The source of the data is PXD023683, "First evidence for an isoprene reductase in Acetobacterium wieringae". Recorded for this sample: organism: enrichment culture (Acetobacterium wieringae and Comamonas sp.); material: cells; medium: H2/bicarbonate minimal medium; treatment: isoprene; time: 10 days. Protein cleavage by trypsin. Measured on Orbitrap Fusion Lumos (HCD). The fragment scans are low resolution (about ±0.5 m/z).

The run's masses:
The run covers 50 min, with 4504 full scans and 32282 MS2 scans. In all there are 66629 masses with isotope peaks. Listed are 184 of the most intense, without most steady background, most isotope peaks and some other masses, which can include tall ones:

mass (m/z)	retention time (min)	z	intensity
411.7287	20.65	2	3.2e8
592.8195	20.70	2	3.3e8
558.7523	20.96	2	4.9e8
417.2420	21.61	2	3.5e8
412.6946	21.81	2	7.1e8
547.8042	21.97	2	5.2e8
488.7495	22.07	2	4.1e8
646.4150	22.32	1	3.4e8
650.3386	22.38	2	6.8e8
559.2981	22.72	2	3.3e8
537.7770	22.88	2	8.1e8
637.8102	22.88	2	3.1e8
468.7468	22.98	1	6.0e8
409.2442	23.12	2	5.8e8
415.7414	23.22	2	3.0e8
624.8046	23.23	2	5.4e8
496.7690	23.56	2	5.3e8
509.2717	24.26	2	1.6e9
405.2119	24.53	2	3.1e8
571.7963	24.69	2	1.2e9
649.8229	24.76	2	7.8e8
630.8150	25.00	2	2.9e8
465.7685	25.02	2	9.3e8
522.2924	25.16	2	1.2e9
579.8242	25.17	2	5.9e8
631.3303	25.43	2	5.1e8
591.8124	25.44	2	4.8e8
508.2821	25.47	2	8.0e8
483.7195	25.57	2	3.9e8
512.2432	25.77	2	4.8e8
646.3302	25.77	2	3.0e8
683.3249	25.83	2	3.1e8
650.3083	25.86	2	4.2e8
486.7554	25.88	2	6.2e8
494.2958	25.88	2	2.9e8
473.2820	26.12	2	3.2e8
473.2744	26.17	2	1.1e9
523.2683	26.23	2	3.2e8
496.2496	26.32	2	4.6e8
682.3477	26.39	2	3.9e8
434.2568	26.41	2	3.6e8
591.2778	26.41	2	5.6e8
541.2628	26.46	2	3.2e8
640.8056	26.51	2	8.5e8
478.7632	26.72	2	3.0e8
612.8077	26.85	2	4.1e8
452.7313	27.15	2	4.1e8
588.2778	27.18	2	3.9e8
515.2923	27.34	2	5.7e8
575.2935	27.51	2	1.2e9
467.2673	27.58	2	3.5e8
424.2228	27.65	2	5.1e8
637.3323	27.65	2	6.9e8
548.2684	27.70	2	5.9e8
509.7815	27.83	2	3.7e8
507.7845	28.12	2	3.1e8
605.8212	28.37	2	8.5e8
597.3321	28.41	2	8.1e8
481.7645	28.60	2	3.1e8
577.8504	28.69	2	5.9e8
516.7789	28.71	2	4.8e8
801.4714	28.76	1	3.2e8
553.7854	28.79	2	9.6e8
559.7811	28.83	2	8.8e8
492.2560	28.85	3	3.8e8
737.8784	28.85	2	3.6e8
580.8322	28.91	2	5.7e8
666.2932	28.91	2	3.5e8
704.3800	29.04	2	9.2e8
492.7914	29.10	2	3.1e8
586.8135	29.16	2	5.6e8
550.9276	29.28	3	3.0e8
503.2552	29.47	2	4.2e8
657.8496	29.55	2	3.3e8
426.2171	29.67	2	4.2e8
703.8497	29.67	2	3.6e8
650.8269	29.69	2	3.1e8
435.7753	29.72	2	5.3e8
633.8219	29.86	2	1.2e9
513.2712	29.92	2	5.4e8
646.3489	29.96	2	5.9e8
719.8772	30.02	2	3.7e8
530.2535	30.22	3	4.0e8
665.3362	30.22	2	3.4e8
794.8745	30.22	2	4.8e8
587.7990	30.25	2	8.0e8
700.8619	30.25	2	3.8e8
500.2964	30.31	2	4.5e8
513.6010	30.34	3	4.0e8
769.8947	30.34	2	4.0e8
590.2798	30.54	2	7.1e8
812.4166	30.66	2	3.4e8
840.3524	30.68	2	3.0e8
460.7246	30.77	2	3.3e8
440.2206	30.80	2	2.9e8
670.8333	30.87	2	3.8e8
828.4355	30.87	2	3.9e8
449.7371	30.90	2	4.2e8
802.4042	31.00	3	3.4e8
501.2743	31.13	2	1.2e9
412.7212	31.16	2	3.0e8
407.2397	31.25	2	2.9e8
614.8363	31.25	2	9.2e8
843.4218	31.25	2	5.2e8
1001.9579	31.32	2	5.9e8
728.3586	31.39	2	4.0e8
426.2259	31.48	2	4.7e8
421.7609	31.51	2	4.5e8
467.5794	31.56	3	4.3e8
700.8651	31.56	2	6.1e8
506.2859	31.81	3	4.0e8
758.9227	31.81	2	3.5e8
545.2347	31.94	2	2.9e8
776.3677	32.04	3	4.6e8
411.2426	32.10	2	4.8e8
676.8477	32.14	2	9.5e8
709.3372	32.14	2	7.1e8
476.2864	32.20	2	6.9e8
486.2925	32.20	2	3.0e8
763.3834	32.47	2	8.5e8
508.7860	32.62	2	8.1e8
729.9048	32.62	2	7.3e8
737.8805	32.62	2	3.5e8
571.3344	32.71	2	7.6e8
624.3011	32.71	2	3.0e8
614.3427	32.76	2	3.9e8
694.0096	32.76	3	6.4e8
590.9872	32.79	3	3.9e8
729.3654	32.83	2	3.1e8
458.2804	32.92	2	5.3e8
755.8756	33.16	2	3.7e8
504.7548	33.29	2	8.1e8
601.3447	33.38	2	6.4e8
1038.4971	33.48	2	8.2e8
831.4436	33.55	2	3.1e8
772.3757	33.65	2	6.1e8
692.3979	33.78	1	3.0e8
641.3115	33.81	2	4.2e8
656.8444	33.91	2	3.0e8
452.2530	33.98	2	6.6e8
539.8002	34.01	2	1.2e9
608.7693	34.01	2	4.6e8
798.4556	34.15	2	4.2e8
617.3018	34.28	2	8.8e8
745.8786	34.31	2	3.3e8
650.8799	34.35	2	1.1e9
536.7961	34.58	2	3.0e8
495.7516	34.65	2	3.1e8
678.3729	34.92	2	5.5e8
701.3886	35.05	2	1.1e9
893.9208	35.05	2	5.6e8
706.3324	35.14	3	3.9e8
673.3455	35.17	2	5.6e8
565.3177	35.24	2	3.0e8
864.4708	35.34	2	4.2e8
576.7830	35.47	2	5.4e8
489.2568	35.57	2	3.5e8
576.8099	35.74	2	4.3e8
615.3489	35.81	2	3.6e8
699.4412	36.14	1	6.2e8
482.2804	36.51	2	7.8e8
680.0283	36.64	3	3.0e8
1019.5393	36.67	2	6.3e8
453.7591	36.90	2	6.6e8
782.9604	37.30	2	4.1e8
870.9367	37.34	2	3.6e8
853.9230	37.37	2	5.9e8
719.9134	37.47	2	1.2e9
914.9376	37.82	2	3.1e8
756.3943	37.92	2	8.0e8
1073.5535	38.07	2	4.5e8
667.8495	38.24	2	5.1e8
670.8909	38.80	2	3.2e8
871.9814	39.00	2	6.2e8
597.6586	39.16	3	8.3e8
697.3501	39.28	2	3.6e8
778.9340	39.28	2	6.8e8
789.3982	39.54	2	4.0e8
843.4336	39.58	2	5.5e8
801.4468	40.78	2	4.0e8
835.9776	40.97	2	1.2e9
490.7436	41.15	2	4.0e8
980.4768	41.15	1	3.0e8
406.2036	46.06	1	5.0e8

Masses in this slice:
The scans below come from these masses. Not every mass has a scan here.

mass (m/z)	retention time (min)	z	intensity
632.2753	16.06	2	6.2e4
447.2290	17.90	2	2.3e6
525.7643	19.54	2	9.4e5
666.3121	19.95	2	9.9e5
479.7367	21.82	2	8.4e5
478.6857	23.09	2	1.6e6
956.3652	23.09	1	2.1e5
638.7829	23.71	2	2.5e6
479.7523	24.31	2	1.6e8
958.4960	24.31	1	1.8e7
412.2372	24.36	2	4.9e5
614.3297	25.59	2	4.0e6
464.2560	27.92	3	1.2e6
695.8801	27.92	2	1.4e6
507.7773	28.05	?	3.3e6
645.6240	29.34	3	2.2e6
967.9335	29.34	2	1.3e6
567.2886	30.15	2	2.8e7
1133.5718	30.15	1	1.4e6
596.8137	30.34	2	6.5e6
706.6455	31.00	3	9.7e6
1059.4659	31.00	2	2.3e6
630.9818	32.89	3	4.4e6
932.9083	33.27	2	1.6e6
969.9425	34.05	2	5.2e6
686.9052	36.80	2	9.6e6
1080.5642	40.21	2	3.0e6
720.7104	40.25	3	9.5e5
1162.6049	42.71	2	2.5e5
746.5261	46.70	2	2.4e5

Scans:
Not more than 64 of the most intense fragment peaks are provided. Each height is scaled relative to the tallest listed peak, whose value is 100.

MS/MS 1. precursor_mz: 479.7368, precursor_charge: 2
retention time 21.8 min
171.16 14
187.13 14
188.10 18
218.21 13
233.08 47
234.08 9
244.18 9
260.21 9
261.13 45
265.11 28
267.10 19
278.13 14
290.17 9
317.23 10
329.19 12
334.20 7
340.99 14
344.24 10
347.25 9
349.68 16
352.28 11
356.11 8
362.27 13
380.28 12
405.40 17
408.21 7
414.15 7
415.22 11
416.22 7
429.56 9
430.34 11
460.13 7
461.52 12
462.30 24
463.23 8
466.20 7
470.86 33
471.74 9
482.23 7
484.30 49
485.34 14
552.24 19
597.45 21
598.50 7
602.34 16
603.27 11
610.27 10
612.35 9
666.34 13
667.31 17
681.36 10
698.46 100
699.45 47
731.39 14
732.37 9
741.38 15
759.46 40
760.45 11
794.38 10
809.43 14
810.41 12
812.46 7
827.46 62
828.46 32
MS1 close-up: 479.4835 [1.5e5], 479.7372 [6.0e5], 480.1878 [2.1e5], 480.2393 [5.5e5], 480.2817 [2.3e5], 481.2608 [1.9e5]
ID: METIHEAK (confidence 99%)
Peak annotations: y(6) 698.46, y(7) 827.46, y(4) 484.30, y(6) iso1 699.45, a(2) 233.08, b(2) 261.13, precursor-H2O²⁺ 470.86, y(7) iso1 828.46, y(5) 597.45, b(6) 741.38, y(7)-H2O 809.43, y(4) iso1 485.34, b(3) 362.27, y(2) 218.21, y(3)-H2O 329.19, b(7)-H2O 794.38, b(3)-H2O 344.24, y(6)-NH3 681.36, y(3) 347.25, b(5) 612.35, y(4)-H2O 466.20, a(3) 334.20, b(7) 812.46, y(7)²⁺ 414.15, y(5) iso1 598.50

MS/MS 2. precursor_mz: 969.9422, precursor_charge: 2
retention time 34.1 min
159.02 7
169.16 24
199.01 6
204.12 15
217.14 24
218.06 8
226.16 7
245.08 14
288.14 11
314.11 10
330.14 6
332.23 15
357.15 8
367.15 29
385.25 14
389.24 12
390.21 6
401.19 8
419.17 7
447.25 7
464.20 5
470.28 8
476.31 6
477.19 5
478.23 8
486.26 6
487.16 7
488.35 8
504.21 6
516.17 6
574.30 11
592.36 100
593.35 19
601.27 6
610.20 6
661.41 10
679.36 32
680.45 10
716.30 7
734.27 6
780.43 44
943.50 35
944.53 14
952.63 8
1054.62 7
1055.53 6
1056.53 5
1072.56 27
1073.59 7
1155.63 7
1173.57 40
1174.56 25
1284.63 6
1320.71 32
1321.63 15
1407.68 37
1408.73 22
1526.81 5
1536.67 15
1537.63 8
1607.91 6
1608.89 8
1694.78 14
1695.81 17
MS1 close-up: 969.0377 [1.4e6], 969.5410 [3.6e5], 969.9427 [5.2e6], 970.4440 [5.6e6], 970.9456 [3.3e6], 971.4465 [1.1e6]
ID: LMSAESFTEYTSPQYGK (confidence 99%)
Peak annotations: y(5) 592.36, y(7) 780.43, y(10) 1173.57, y(12) 1407.68, y(8) 943.50, y(6) 679.36, y(11) 1320.71, y(3) 367.15, y(9) 1072.56, y(10) iso1 1174.56, a(2) 217.14, y(12) iso1 1408.73, y(5) iso1 593.35, y(15) iso1 1695.81, b(3) 332.23, y(11) iso1 1321.63, y(2) 204.12, y(13) 1536.67, b(2) 245.08, y(15) 1694.78, y(8) iso1 944.53, b(4)-H2O 385.25, y(5)-H2O 574.30, y(6)-H2O 661.41, y(6) iso1 680.45, b(3)-H2O 314.11, y(13) iso1 1537.63, y(4)-NH3 478.23, y(9)-H2O 1054.62, y(9) iso1 1073.59, y(10)-H2O 1155.63, b(6)-H2O 601.27, a(5) 504.21

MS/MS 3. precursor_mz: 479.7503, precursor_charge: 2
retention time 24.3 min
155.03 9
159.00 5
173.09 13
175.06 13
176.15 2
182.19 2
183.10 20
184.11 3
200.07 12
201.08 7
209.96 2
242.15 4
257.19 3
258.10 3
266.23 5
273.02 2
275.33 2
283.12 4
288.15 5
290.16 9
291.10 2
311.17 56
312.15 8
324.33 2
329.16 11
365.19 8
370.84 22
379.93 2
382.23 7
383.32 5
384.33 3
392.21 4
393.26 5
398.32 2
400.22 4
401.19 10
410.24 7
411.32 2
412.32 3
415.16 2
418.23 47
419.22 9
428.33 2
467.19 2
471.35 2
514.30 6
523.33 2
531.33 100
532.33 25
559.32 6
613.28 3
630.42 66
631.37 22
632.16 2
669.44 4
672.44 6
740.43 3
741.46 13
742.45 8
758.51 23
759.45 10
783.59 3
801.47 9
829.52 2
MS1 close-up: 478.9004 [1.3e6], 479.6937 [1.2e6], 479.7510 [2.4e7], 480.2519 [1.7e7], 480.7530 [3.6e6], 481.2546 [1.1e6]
ID: EAQVLQDR (confidence 99%)
Peak annotations: y(4) 531.33, y(5) 630.42, b(3)-H2O 311.17, y(3) 418.23, y(4) iso1 532.33, y(6) 758.51, y(5) iso1 631.37, y(6)-H2O²⁺ 370.84, b(2)-H2O 183.10, y(6)-NH3 741.46, y(1) 175.06, a(2) 173.09, b(3) 329.16, y(6) iso1 759.45, y(3)-NH3 401.19, y(2) 290.16, y(3) iso1 419.22, y(6)-NH3 iso1 742.45, b(4)-H2O 410.24, y(4)-NH3 514.30, y(4)²⁺ 266.23, b(6) 669.44, y(6)-H2O 740.43, y(7) 829.52, b(4) 428.33, b(5)-H2O 523.33

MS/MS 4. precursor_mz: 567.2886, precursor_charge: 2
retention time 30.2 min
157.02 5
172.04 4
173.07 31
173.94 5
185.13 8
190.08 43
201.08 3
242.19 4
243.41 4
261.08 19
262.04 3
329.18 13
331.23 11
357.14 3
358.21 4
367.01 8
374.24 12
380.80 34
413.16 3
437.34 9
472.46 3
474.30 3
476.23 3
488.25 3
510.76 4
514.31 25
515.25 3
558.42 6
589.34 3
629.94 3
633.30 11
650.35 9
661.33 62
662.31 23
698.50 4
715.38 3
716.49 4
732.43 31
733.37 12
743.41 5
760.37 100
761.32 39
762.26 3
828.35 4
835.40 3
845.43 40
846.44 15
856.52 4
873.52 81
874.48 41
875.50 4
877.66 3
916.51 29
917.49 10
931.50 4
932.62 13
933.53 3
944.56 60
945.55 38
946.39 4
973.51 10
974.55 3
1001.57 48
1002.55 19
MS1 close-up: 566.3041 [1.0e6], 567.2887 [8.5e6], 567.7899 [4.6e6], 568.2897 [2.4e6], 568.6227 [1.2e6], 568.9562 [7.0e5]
ID: RGDGQFVLAGN (confidence 99%)
Peak annotations: b(7) 760.37, b(8) 873.52, b(6) 661.33, b(9) 944.56, b(10) 1001.57, y(2) 190.08, b(8) iso1 874.48, b(7) iso1 761.32, b(9) iso1 945.55, b(7)²⁺ 380.80, y(2)-NH3 173.07, a(9) 916.51, b(5) 514.31, b(6) iso1 662.31, b(10) iso1 1002.55, y(3) 261.08, b(3) 329.18, y(4) 374.24, b(6)²⁺ 331.23, a(6) 633.30, a(10) 973.51, b(8)²⁺ 437.34, precursor-H2O²⁺ 558.42, b(7)-NH3 743.41, y(2)-H2O 172.04, b(8)-NH3 856.52, a(4) 358.21, b(5) iso1 515.25, y(4)-NH3 357.14

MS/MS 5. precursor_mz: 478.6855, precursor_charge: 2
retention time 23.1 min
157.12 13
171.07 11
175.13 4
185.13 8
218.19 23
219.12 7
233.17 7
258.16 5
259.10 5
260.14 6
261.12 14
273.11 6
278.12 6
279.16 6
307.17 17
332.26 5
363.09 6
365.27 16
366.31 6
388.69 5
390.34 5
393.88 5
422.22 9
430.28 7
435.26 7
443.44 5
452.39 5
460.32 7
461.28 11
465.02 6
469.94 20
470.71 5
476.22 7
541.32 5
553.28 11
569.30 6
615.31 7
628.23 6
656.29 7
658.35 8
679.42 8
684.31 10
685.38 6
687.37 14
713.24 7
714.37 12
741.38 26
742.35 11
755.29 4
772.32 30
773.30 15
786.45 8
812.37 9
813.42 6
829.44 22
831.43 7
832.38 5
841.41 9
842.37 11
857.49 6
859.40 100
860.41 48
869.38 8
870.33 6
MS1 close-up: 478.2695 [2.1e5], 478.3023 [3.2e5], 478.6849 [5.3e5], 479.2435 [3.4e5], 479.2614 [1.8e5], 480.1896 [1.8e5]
ID: SGAGMMDC[Carbamidomethyl]K (confidence 90%)
Peak annotations: y(6) 741.38, precursor-H2O²⁺ 469.94, y(2) 307.17, y(4) 553.28, y(6) iso1 742.35, y(5) 684.31, y(7) 812.37, y(3) 422.22, y(8) 869.38, y(8)²⁺ 435.26, b(4) 273.11, y(8) iso1 870.33, y(7) iso1 813.42, y(5) iso1 685.38

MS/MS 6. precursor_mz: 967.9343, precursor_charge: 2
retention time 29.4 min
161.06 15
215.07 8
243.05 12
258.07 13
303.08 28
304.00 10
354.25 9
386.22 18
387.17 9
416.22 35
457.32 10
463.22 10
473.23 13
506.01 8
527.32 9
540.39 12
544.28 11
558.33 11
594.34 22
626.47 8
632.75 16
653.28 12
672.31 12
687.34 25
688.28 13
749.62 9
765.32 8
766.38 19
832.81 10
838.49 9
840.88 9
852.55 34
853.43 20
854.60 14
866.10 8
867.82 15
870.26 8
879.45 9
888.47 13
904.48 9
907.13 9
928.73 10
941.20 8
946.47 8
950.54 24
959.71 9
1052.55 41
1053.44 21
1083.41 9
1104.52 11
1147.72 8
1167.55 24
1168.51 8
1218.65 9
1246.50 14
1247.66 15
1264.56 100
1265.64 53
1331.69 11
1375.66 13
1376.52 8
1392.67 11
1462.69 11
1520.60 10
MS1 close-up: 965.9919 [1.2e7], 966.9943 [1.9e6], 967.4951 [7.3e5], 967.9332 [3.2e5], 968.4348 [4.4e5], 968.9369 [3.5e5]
ID: LEETMIDNHPEYNMAK (confidence 90%)
Peak annotations: y(7) 852.55, y(7) iso1 853.43, b(4) 473.23, b(2) 243.05, y(11) 1331.69, y(12) 1462.69, y(4) 463.22, b(3)-H2O 354.25, y(10) 1218.65, b(9) 1083.41, a(2) 215.07, b(8) 946.47, y(5) 626.47

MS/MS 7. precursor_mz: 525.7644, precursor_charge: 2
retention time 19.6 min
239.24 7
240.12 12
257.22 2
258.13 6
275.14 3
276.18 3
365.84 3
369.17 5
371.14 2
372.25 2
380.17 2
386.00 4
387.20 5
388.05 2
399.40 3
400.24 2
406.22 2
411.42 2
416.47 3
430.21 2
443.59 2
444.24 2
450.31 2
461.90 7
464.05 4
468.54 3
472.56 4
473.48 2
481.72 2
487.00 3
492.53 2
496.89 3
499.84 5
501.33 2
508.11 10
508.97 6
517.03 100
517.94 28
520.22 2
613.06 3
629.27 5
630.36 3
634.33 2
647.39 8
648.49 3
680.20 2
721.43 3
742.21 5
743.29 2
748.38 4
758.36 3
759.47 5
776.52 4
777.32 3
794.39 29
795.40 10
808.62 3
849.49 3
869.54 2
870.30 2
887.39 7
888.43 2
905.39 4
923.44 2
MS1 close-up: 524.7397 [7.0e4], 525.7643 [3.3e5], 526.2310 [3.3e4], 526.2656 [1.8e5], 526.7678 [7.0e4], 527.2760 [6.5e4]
ID: QKFENEQK (confidence 95%)
Peak annotations: precursor-H2O²⁺ 517.03, y(6) 794.39, b(2)-NH3 240.12, y(6) iso1 795.40, b(2)-H2O 239.24, b(6)-NH3 759.47, y(2) 275.14, b(6)-H2O 758.36, y(4)-NH3 501.33

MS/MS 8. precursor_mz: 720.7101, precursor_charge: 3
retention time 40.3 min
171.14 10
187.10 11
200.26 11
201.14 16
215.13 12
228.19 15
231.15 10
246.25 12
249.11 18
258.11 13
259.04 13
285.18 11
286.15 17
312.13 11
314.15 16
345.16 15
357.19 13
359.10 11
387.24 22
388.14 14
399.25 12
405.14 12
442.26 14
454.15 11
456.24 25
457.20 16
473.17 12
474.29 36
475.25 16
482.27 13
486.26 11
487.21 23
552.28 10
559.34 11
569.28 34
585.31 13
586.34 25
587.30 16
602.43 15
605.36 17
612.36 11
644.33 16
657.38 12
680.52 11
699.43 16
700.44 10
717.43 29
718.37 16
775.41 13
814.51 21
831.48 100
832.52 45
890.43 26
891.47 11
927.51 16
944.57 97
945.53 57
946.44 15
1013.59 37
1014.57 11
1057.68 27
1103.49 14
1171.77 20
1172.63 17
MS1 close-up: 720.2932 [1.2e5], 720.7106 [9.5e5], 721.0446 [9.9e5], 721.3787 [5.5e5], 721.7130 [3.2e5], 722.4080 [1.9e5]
ID: EFQSLGLDVNILNDQEVVK (confidence 99%)
Peak annotations: y(7) 831.48, y(8) 944.57, y(8) iso1 945.53, y(7) iso1 832.52, y(4) 474.29, y(6) 717.43, y(9) 1057.68, b(8) 890.43, y(10)²⁺ 586.34, b(3)-H2O 387.24, y(10) 1171.77, a(2) 249.11, b(5) 605.36, y(10) iso1 1172.63, y(6)-H2O 699.43, b(6)-H2O 644.33, y(8)-NH3 927.51, y(6) iso1 718.37, y(2)-H2O 228.19, y(3) 345.16, y(5) 602.43, b(10) 1103.49, b(7) 775.41, y(2) 246.25, b(3) 405.14, b(8) iso1 891.47, b(9)-H2O²⁺ 486.26, b(10)²⁺ 552.28

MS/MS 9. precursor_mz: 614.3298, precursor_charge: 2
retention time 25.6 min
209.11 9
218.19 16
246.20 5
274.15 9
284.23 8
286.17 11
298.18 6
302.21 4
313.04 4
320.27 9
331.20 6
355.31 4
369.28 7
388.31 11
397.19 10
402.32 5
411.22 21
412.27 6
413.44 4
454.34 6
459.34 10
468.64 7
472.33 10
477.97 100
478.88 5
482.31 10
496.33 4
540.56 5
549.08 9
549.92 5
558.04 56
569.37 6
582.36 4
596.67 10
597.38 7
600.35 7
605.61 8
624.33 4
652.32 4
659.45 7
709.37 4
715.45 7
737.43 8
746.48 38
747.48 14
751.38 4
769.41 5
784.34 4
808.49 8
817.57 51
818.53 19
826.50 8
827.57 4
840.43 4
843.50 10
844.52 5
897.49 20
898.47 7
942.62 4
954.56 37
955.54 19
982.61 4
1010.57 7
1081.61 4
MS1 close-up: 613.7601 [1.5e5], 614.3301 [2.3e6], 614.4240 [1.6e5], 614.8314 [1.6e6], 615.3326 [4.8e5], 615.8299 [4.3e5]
ID: LC[Carbamidomethyl]HASTVAGLAK (confidence 99%)
Peak annotations: y(10)²⁺ 477.97, y(11)²⁺ 558.04, y(9) 817.57, y(8) 746.48, y(10) 954.56, b(3) 411.22, b(9) 897.49, y(9) iso1 818.53, y(10) iso1 955.54, y(2) 218.19, y(8) iso1 747.48, y(4) 388.31, b(4) 482.31, y(5) 459.34, b(2) 274.15, b(9) iso1 898.47, y(7) 659.45, b(10) 1010.57, y(3) 331.20, a(4) 454.34, b(3) iso1 412.27, b(5) 569.37, b(7) 769.41, a(2) 246.20, b(6)-H2O 652.32, b(7)-H2O 751.38, b(8) 840.43, b(11) 1081.61

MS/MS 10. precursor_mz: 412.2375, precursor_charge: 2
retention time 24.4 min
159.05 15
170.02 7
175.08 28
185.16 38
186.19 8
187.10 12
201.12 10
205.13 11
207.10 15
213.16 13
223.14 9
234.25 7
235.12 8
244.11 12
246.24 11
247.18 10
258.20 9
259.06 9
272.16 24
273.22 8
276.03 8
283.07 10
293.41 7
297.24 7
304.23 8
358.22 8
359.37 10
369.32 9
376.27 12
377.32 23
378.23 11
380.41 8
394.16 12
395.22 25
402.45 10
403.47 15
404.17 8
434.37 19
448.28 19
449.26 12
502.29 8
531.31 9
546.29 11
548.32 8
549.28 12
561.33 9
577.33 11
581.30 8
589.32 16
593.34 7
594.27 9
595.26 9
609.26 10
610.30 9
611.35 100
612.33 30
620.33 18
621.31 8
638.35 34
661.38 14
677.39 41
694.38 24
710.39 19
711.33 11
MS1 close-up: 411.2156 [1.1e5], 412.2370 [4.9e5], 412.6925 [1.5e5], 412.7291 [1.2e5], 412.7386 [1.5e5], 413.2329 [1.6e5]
ID: LVYATTR (confidence 95%)
Peak annotations: y(5) 611.35, a(2) 185.16, y(5) iso1 612.33, y(1) 175.08, y(3) 377.32, y(4) 448.28, y(6) 710.39, precursor-H2O²⁺ 403.47, b(2) 213.16, b(3) 376.27, y(6) iso1 711.33, y(2)-H2O 258.20, y(5)-NH3 594.27, b(3)-H2O 358.22, b(5) 548.32, y(5)-H2O 593.34, y(5)-H2O²⁺ 297.24

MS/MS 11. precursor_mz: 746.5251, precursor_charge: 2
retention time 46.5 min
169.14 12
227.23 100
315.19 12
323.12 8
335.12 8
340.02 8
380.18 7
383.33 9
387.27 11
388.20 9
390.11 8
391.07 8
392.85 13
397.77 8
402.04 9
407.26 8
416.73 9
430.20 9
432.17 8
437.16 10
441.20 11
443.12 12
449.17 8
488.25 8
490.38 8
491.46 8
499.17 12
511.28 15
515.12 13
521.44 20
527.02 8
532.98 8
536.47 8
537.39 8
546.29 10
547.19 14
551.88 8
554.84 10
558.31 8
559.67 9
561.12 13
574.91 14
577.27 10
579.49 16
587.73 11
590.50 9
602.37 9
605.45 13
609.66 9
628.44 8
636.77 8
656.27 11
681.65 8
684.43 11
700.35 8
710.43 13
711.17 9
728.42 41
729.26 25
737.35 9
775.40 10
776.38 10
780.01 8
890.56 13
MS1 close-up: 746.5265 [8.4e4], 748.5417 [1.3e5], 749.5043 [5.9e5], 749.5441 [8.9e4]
ID: unidentified

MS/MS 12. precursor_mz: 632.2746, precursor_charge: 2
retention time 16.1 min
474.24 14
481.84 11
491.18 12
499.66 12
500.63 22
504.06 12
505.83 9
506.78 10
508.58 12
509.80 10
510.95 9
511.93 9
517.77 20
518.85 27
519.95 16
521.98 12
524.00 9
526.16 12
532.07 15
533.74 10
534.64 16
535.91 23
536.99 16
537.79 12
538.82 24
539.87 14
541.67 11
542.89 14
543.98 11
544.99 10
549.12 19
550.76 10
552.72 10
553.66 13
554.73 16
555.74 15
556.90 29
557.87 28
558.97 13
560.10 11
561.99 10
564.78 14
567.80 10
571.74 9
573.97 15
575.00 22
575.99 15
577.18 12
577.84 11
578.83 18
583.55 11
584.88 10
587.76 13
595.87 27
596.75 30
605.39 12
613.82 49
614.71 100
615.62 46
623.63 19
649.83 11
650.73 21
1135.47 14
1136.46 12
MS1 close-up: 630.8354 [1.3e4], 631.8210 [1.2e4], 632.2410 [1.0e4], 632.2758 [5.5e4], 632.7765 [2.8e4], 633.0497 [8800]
ID: KTEDNANNDDK (confidence 90%)
Peak annotations: b(4) 474.24, y(10) 1135.47, y(5) 605.39, y(10) iso1 1136.46, y(4) 491.18

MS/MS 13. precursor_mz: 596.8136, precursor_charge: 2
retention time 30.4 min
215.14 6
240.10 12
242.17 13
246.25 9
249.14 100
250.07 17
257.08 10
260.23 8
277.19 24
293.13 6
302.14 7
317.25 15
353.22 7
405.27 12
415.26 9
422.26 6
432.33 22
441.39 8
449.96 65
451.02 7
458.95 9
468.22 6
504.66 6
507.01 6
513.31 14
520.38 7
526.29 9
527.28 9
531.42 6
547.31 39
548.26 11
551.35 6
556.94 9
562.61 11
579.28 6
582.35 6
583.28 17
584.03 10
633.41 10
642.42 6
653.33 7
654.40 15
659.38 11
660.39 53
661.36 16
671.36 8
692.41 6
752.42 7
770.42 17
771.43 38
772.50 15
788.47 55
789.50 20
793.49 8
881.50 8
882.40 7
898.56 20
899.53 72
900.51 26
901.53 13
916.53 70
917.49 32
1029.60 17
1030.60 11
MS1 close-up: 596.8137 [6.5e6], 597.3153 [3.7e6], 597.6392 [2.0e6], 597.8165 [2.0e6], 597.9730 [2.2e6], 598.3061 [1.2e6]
ID: YLQQLDDAVK (confidence 99%)
Peak annotations: a(2) 249.14, y(8)-NH3 899.53, y(8) 916.53, y(8)-H2O²⁺ 449.96, y(7) 788.47, y(6) 660.39, y(5) 547.31, y(7)-NH3 771.43, y(8) iso1 917.49, y(8)-NH3 iso1 900.51, b(2) 277.19, y(4) 432.33, y(7) iso1 789.50, y(7)-H2O 770.42, y(9) 1029.60, y(6) iso1 661.36, y(3) 317.25, y(7)-NH3 iso1 772.50, b(3) 405.27, y(9) iso1 1030.60, y(5) iso1 548.26, y(4)-NH3 415.26, y(2) 246.25, y(8)²⁺ 458.95, y(6)-H2O 642.42

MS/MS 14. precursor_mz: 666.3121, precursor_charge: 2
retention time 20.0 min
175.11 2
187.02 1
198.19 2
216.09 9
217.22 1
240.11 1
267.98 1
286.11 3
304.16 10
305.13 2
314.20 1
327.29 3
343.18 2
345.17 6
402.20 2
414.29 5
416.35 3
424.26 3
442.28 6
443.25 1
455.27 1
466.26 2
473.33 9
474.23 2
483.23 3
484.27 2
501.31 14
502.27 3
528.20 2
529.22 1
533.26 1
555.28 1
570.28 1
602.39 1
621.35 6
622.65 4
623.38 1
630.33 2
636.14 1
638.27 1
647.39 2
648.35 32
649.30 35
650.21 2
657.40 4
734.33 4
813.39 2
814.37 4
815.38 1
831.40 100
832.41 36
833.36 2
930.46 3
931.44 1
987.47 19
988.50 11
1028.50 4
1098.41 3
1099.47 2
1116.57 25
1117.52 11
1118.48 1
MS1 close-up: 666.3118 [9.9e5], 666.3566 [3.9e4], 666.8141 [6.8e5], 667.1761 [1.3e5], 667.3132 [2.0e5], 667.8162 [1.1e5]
ID: none found

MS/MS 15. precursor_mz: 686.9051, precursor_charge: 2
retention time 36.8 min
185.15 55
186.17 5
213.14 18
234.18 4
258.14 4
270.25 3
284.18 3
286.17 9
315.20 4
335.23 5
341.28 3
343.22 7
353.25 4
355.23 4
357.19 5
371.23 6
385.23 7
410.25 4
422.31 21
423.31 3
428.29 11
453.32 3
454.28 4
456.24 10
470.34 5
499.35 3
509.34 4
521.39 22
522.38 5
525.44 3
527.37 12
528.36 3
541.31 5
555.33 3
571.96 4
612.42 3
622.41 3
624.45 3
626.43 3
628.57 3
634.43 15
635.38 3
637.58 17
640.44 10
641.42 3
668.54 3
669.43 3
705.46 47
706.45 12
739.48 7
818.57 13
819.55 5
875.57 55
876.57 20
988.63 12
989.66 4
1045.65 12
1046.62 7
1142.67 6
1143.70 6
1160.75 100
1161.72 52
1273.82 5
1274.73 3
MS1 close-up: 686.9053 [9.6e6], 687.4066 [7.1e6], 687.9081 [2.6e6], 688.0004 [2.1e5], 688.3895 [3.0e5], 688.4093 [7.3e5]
ID: VLN[Deamidated]GLGIAIVSTSK (confidence 99%)
Peak annotations: y(12) 1160.75, a(2) 185.15, y(9) 875.57, y(12) iso1 1161.72, y(7) 705.46, y(5) 521.39, y(4) 422.31, y(9) iso1 876.57, b(2) 213.14, y(13)²⁺ 637.58, y(6) 634.43, y(8) 818.57, y(11) 1045.65, y(7) iso1 706.45, a(6) 527.37, y(10) 988.63, a(7) 640.44, b(4) 385.23, y(11) iso1 1046.62, b(8) 739.48, y(12)-NH3 1143.70, y(12)-H2O 1142.67, y(3) 335.23, y(5) iso1 522.38, a(4) 357.19, y(8) iso1 819.55, a(5) 470.34, y(13) 1273.82, y(10) iso1 989.66, y(2) 234.18, y(7)²⁺ 353.25, y(6) iso1 635.38, b(6) 555.33, y(4) iso1 423.31, b(7) 668.54, y(13) iso1 1274.73

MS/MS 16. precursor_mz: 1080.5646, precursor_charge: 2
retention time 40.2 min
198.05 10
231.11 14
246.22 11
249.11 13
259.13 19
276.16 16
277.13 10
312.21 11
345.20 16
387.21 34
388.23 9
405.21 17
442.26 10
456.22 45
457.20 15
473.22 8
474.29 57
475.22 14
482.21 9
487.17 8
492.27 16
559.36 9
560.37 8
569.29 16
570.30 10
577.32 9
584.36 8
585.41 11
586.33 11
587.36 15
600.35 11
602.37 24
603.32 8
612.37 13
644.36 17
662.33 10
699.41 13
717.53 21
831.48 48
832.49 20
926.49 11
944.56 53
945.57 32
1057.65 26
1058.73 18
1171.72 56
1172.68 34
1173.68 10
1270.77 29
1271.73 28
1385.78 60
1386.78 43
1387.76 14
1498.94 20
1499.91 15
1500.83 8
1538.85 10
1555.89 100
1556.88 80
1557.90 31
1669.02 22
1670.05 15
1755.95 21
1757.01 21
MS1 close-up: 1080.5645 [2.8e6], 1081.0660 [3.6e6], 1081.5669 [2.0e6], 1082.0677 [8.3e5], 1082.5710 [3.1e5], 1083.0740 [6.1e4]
The same neutral mass as scan 8, at another charge and at about the same time. The peaks in common include scan 8's y(3), y(5), y(6), y(7), y(8), y(9), y(10) and y(10)²⁺.
ID: EFQSLGLDVNILNDQEVVK (confidence 99%)
Peak annotations: y(14) 1555.89, y(14) iso1 1556.88, y(12) 1385.78, y(4) or b(4)-H2O 474.29, y(10) 1171.72, y(8) 944.56, y(7) 831.48, y(12) iso1 1386.78, b(3)-H2O 387.21, y(10) iso1 1172.68, y(8) iso1 945.57, y(11) 1270.77, y(11) iso1 1271.73, y(9) 1057.65, y(5) 602.37, y(15) 1669.02, y(16) 1755.95, y(16) iso1 1757.01, y(6) 717.53, y(7) iso1 832.49, y(13) 1498.94, b(2)-H2O 259.13, y(9) iso1 1058.73, b(6)-H2O 644.36, b(3) 405.21, y(3) 345.20, b(4) 492.27, b(5)-H2O 587.36, y(15) iso1 1670.05, y(13) iso1 1499.91, y(6)-H2O 699.41, a(2) 249.11, y(10)²⁺ 586.33, y(2) 246.22, y(5)-NH3 585.41, y(8)-H2O 926.49, b(6) 662.33, b(2) 277.13, y(14)-NH3 1538.85, a(5) 577.32, y(5)-H2O 584.36, y(5) iso1 603.32

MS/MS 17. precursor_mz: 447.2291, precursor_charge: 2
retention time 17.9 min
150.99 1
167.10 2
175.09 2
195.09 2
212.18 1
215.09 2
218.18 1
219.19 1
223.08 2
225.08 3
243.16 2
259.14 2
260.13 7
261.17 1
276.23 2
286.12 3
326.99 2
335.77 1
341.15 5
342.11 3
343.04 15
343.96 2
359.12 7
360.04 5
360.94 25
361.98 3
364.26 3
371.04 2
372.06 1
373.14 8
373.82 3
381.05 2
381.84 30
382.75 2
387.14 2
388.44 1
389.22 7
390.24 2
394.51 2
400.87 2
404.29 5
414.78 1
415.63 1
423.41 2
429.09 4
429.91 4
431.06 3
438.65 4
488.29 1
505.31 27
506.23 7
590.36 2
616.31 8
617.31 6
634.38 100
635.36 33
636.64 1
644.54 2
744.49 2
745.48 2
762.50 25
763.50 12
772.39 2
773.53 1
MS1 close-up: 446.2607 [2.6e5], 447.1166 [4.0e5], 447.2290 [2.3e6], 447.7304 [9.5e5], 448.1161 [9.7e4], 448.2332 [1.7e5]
ID: MKETQTR (confidence 99%)
Peak annotations: y(5) 634.38, y(5) iso1 635.36, y(6)²⁺ 381.84, y(4) 505.31, y(6) 762.50, y(6) iso1 763.50, y(5)-H2O 616.31, y(4) iso1 506.23, b(3) 389.22, b(2) 260.13, y(3) 404.29, y(1) 175.09, a(5) 590.36, b(3) iso1 390.24

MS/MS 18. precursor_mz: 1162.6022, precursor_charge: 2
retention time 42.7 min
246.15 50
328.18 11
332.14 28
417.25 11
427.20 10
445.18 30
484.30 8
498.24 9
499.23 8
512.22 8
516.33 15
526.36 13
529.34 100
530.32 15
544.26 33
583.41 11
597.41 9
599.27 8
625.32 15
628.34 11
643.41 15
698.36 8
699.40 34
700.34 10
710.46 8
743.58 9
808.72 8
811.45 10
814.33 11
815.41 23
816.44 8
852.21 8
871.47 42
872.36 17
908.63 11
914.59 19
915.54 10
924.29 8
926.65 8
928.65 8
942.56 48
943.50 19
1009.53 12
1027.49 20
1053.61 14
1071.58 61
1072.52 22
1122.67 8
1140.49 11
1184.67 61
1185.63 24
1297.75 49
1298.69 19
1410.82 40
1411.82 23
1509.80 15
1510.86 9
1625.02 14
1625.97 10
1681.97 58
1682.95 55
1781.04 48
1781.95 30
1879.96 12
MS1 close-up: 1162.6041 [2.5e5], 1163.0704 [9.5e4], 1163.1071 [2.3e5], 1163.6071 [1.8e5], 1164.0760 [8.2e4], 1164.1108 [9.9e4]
ID: SEDLVVGDVILLEAGDAVPADAR (confidence 99%)
Peak annotations: y(5) 529.34, y(11) 1071.58, y(12) 1184.67, y(17) 1681.97, y(17) iso1 1682.95, y(2) 246.15, y(13) 1297.75, y(10) 942.56, y(18) 1781.04, y(9) 871.47, y(14) 1410.82, y(7) 699.40, b(5) 544.26, b(4) 445.18, y(18) iso1 1781.95, b(3) 332.14, y(12) iso1 1185.63, y(14) iso1 1411.82, b(8) 815.41, y(11) iso1 1072.52, b(10) 1027.49, y(13) iso1 1298.69, y(10) iso1 943.50, b(9) 914.59, y(9) iso1 872.36, y(5) iso1 530.32, b(6) 643.41, a(5) 516.33, y(15) 1509.80, b(6)-H2O 625.32, y(11)-H2O 1053.61, y(16) 1625.02, b(5)-H2O 526.36, y(19) 1879.96, b(10)-H2O 1009.53, a(4) 417.25, y(6) 628.34, y(8) 814.33, b(4)-H2O 427.20, b(9) iso1 915.54, b(15) 1510.86, b(11)-H2O 1122.67, y(5)-NH3 512.22, b(8) iso1 816.44

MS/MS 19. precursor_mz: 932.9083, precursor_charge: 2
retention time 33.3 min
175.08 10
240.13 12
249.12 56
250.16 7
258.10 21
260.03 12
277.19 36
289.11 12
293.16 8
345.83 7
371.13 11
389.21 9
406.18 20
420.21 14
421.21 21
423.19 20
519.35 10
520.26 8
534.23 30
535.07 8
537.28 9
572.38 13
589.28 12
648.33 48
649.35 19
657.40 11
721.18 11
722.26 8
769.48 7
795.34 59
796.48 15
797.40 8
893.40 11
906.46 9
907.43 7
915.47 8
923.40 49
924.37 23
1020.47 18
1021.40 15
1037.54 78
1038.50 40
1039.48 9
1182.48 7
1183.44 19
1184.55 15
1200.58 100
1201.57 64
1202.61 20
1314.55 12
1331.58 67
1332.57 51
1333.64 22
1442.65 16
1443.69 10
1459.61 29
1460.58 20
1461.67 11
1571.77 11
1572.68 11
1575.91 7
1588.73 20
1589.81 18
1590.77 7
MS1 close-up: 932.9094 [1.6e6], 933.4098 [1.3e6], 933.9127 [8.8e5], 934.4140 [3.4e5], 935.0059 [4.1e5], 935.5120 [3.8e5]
ID: LYEQMYNQFNNMNR (confidence 99%)
Peak annotations: y(9) 1200.58, y(8) 1037.54, y(10) 1331.58, y(9) iso1 1201.57, y(6) 795.34, a(2) 249.12, y(10) iso1 1332.57, y(7) 923.40, y(5) 648.33, y(8) iso1 1038.50, b(2) 277.19, y(4) or b(4) 534.23, y(11) 1459.61, b(3) 406.18, y(12) 1588.73, y(11) iso1 1460.58, y(5) iso1 649.35, y(9)-NH3 1183.44, y(8)-NH3 1020.47, y(12) iso1 1589.81, y(11)-NH3 1442.65, y(9)-NH3 iso1 1184.55, y(8)-NH3 iso1 1021.40, y(6) iso1 796.48, y(3) 420.21, y(2) 289.11, b(10)-NH3 or y(10)-NH3 1314.55, y(11)-NH3 iso1 1443.69, y(8)²⁺ 519.35, y(1) 175.08, y(7)-NH3 906.46, y(9)-H2O 1182.48

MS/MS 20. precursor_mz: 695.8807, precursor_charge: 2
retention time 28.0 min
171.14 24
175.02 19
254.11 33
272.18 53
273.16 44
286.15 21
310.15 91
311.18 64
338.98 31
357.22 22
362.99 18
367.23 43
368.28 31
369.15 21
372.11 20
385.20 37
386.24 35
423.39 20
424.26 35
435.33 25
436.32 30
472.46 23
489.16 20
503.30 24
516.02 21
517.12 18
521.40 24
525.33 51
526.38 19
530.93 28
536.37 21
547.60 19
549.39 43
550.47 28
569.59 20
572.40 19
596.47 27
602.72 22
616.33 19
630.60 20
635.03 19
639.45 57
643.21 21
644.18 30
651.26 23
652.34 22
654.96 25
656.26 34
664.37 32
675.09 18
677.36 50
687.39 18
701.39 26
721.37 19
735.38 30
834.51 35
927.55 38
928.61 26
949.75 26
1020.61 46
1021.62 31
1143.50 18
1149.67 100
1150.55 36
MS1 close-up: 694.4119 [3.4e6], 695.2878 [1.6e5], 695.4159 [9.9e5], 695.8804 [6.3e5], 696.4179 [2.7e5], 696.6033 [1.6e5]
ID: IKEADVASLTTSR (confidence 99%)
Peak annotations: y(11) 1149.67, y(12)²⁺ 639.45, y(10) 1020.61, b(9) 927.55, y(11) iso1 1150.55, y(8) 834.51, b(4)-H2O 424.26, b(6) 656.26, y(6) 664.37, y(10) iso1 1021.62, y(7) 735.38, b(9) iso1 928.61, y(1) 175.02

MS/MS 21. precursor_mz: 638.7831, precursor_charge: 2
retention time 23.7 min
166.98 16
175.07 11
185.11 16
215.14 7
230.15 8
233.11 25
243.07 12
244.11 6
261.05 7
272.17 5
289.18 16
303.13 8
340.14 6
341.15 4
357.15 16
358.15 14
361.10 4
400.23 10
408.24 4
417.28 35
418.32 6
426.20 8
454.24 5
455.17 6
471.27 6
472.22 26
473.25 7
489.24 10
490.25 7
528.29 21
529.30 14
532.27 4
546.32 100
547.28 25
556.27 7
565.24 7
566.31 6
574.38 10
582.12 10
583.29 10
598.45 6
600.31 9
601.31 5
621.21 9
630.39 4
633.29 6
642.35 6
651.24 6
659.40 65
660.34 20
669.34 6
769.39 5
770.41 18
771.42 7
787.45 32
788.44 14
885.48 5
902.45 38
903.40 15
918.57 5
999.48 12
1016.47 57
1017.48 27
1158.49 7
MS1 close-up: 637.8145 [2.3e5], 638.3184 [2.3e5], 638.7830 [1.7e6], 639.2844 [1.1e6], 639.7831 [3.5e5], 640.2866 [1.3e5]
ID: EMNDQIEQNR (confidence 99%)
Peak annotations: y(4) 546.32, y(5) 659.40, y(8) 1016.47, y(7) 902.45, y(3) 417.28, y(6) 787.45, y(8) iso1 1017.48, b(4)-H2O 472.22, a(2) 233.11, y(4) iso1 547.28, y(4)-H2O 528.29, y(5) iso1 660.34, y(6)-NH3 770.41, b(3)-H2O 357.15, y(2) 289.18, y(7) iso1 903.40, y(6) iso1 788.44, y(8)-NH3 999.48, b(2)-H2O 243.07, y(1) 175.07, y(9)²⁺ 574.38, y(3)-NH3 400.23, b(5)-H2O 600.31, b(2) 261.05, y(6)-NH3 iso1 771.42, y(5)-NH3 642.35, y(3) iso1 418.32, y(7)-NH3 885.48, y(6)-H2O 769.39, y(2)-NH3 272.17

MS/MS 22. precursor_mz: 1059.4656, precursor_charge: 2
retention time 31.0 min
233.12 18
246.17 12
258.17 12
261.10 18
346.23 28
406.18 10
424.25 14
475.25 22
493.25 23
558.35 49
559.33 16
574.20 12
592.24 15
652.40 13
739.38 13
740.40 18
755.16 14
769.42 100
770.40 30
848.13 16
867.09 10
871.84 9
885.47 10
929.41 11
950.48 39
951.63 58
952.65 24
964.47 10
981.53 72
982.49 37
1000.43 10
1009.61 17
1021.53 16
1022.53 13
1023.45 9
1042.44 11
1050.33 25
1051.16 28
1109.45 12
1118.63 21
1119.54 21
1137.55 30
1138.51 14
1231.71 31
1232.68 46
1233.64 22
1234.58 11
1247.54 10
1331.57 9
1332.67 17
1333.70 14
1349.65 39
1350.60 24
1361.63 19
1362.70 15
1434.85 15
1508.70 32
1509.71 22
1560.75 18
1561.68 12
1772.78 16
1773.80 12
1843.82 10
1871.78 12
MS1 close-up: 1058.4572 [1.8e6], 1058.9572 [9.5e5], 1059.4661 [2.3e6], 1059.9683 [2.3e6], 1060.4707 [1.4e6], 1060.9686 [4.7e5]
ID: EMYSVFNEHPDPNPDAQK (confidence 99%)
Peak annotations: y(7) 769.42, y(9) 981.53, y(5) 558.35, b(11) 1349.65, y(9) iso1 982.49, y(13) 1508.70, b(9) 1137.55, y(7) iso1 770.40, y(3) 346.23, precursor-H2O²⁺ 1050.33, b(11) iso1 1350.60, b(4)-H2O 493.25, y(13) iso1 1509.71, y(10) 1118.63, y(12) 1361.63, b(2) 261.10, b(13) 1560.75, a(2) 233.12, y(15)²⁺ 848.13, b(15) 1772.78, y(5) iso1 559.33, b(5)-H2O 592.24, y(12) iso1 1362.70, b(3) 424.25, y(13)²⁺ 755.16, b(9) iso1 1138.51, b(6)-H2O 739.38, b(15) iso1 1773.80, b(13) iso1 1561.68, y(2)-NH3 258.17, b(10) 1234.58, y(16)²⁺ 929.41, b(3)-H2O 406.18, y(11) 1247.54, y(9)-NH3 964.47, b(16) 1843.82, b(8) 1000.43, b(11)-H2O 1331.57

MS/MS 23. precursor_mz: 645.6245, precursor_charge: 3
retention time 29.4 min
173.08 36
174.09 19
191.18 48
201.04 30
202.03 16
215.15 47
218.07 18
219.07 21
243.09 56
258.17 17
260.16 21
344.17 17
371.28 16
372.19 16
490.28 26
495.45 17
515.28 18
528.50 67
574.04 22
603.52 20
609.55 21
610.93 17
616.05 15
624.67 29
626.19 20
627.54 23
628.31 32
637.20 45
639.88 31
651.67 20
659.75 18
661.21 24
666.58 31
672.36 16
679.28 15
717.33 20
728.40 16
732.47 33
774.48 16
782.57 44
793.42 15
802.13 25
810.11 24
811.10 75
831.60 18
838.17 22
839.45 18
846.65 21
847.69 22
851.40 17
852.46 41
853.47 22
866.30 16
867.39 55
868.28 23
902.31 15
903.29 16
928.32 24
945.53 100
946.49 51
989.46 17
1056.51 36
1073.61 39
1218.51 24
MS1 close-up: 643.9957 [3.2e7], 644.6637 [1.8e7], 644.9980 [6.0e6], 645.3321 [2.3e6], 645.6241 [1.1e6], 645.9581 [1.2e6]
Same neutral mass as scan 6, at another charge and at about the same time. The peaks in common include scan 6's b(2), y(5), y(7) and y(10).
ID: LEETMIDNHPEYNMAK (confidence 99%)
Peak annotations: b(2) 243.09, a(2) 215.15, y(13)²⁺ 782.57, y(7) 852.46, precursor-H2O³⁺ 639.88, y(11)²⁺ 666.58, y(10) 1218.51, y(7) iso1 853.47, b(6) 717.33, y(5) 626.19, y(2) 218.07, y(8) 989.46, a(3) 344.17, y(8)²⁺ 495.45

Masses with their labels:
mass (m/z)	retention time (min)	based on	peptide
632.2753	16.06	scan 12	KTEDNANNDDK
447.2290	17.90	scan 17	MKETQTR
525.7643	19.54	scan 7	QKFENEQK
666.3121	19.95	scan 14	no label
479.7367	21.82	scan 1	METIHEAK
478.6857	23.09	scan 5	SGAGMMDC[Carbamidomethyl]K
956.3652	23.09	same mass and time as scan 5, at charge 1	SGAGMMDC[Carbamidomethyl]K
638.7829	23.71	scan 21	EMNDQIEQNR
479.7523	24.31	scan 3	EAQVLQDR
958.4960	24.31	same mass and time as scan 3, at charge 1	EAQVLQDR
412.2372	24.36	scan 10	LVYATTR
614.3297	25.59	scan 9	LC[Carbamidomethyl]HASTVAGLAK
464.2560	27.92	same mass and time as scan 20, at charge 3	IKEADVASLTTSR
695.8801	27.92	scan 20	IKEADVASLTTSR
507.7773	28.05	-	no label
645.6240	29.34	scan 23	LEETMIDNHPEYNMAK
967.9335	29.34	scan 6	LEETMIDNHPEYNMAK
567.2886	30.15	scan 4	RGDGQFVLAGN
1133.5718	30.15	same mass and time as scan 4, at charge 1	RGDGQFVLAGN
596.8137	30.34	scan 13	YLQQLDDAVK
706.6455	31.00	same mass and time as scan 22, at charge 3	EMYSVFNEHPDPNPDAQK
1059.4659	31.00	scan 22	EMYSVFNEHPDPNPDAQK
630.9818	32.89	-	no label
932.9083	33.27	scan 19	LYEQMYNQFNNMNR
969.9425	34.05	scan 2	LMSAESFTEYTSPQYGK
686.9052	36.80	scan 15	VLN[Deamidated]GLGIAIVSTSK
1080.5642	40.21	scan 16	EFQSLGLDVNILNDQEVVK
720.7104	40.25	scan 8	EFQSLGLDVNILNDQEVVK
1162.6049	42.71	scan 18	SEDLVVGDVILLEAGDAVPADAR
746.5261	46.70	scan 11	no label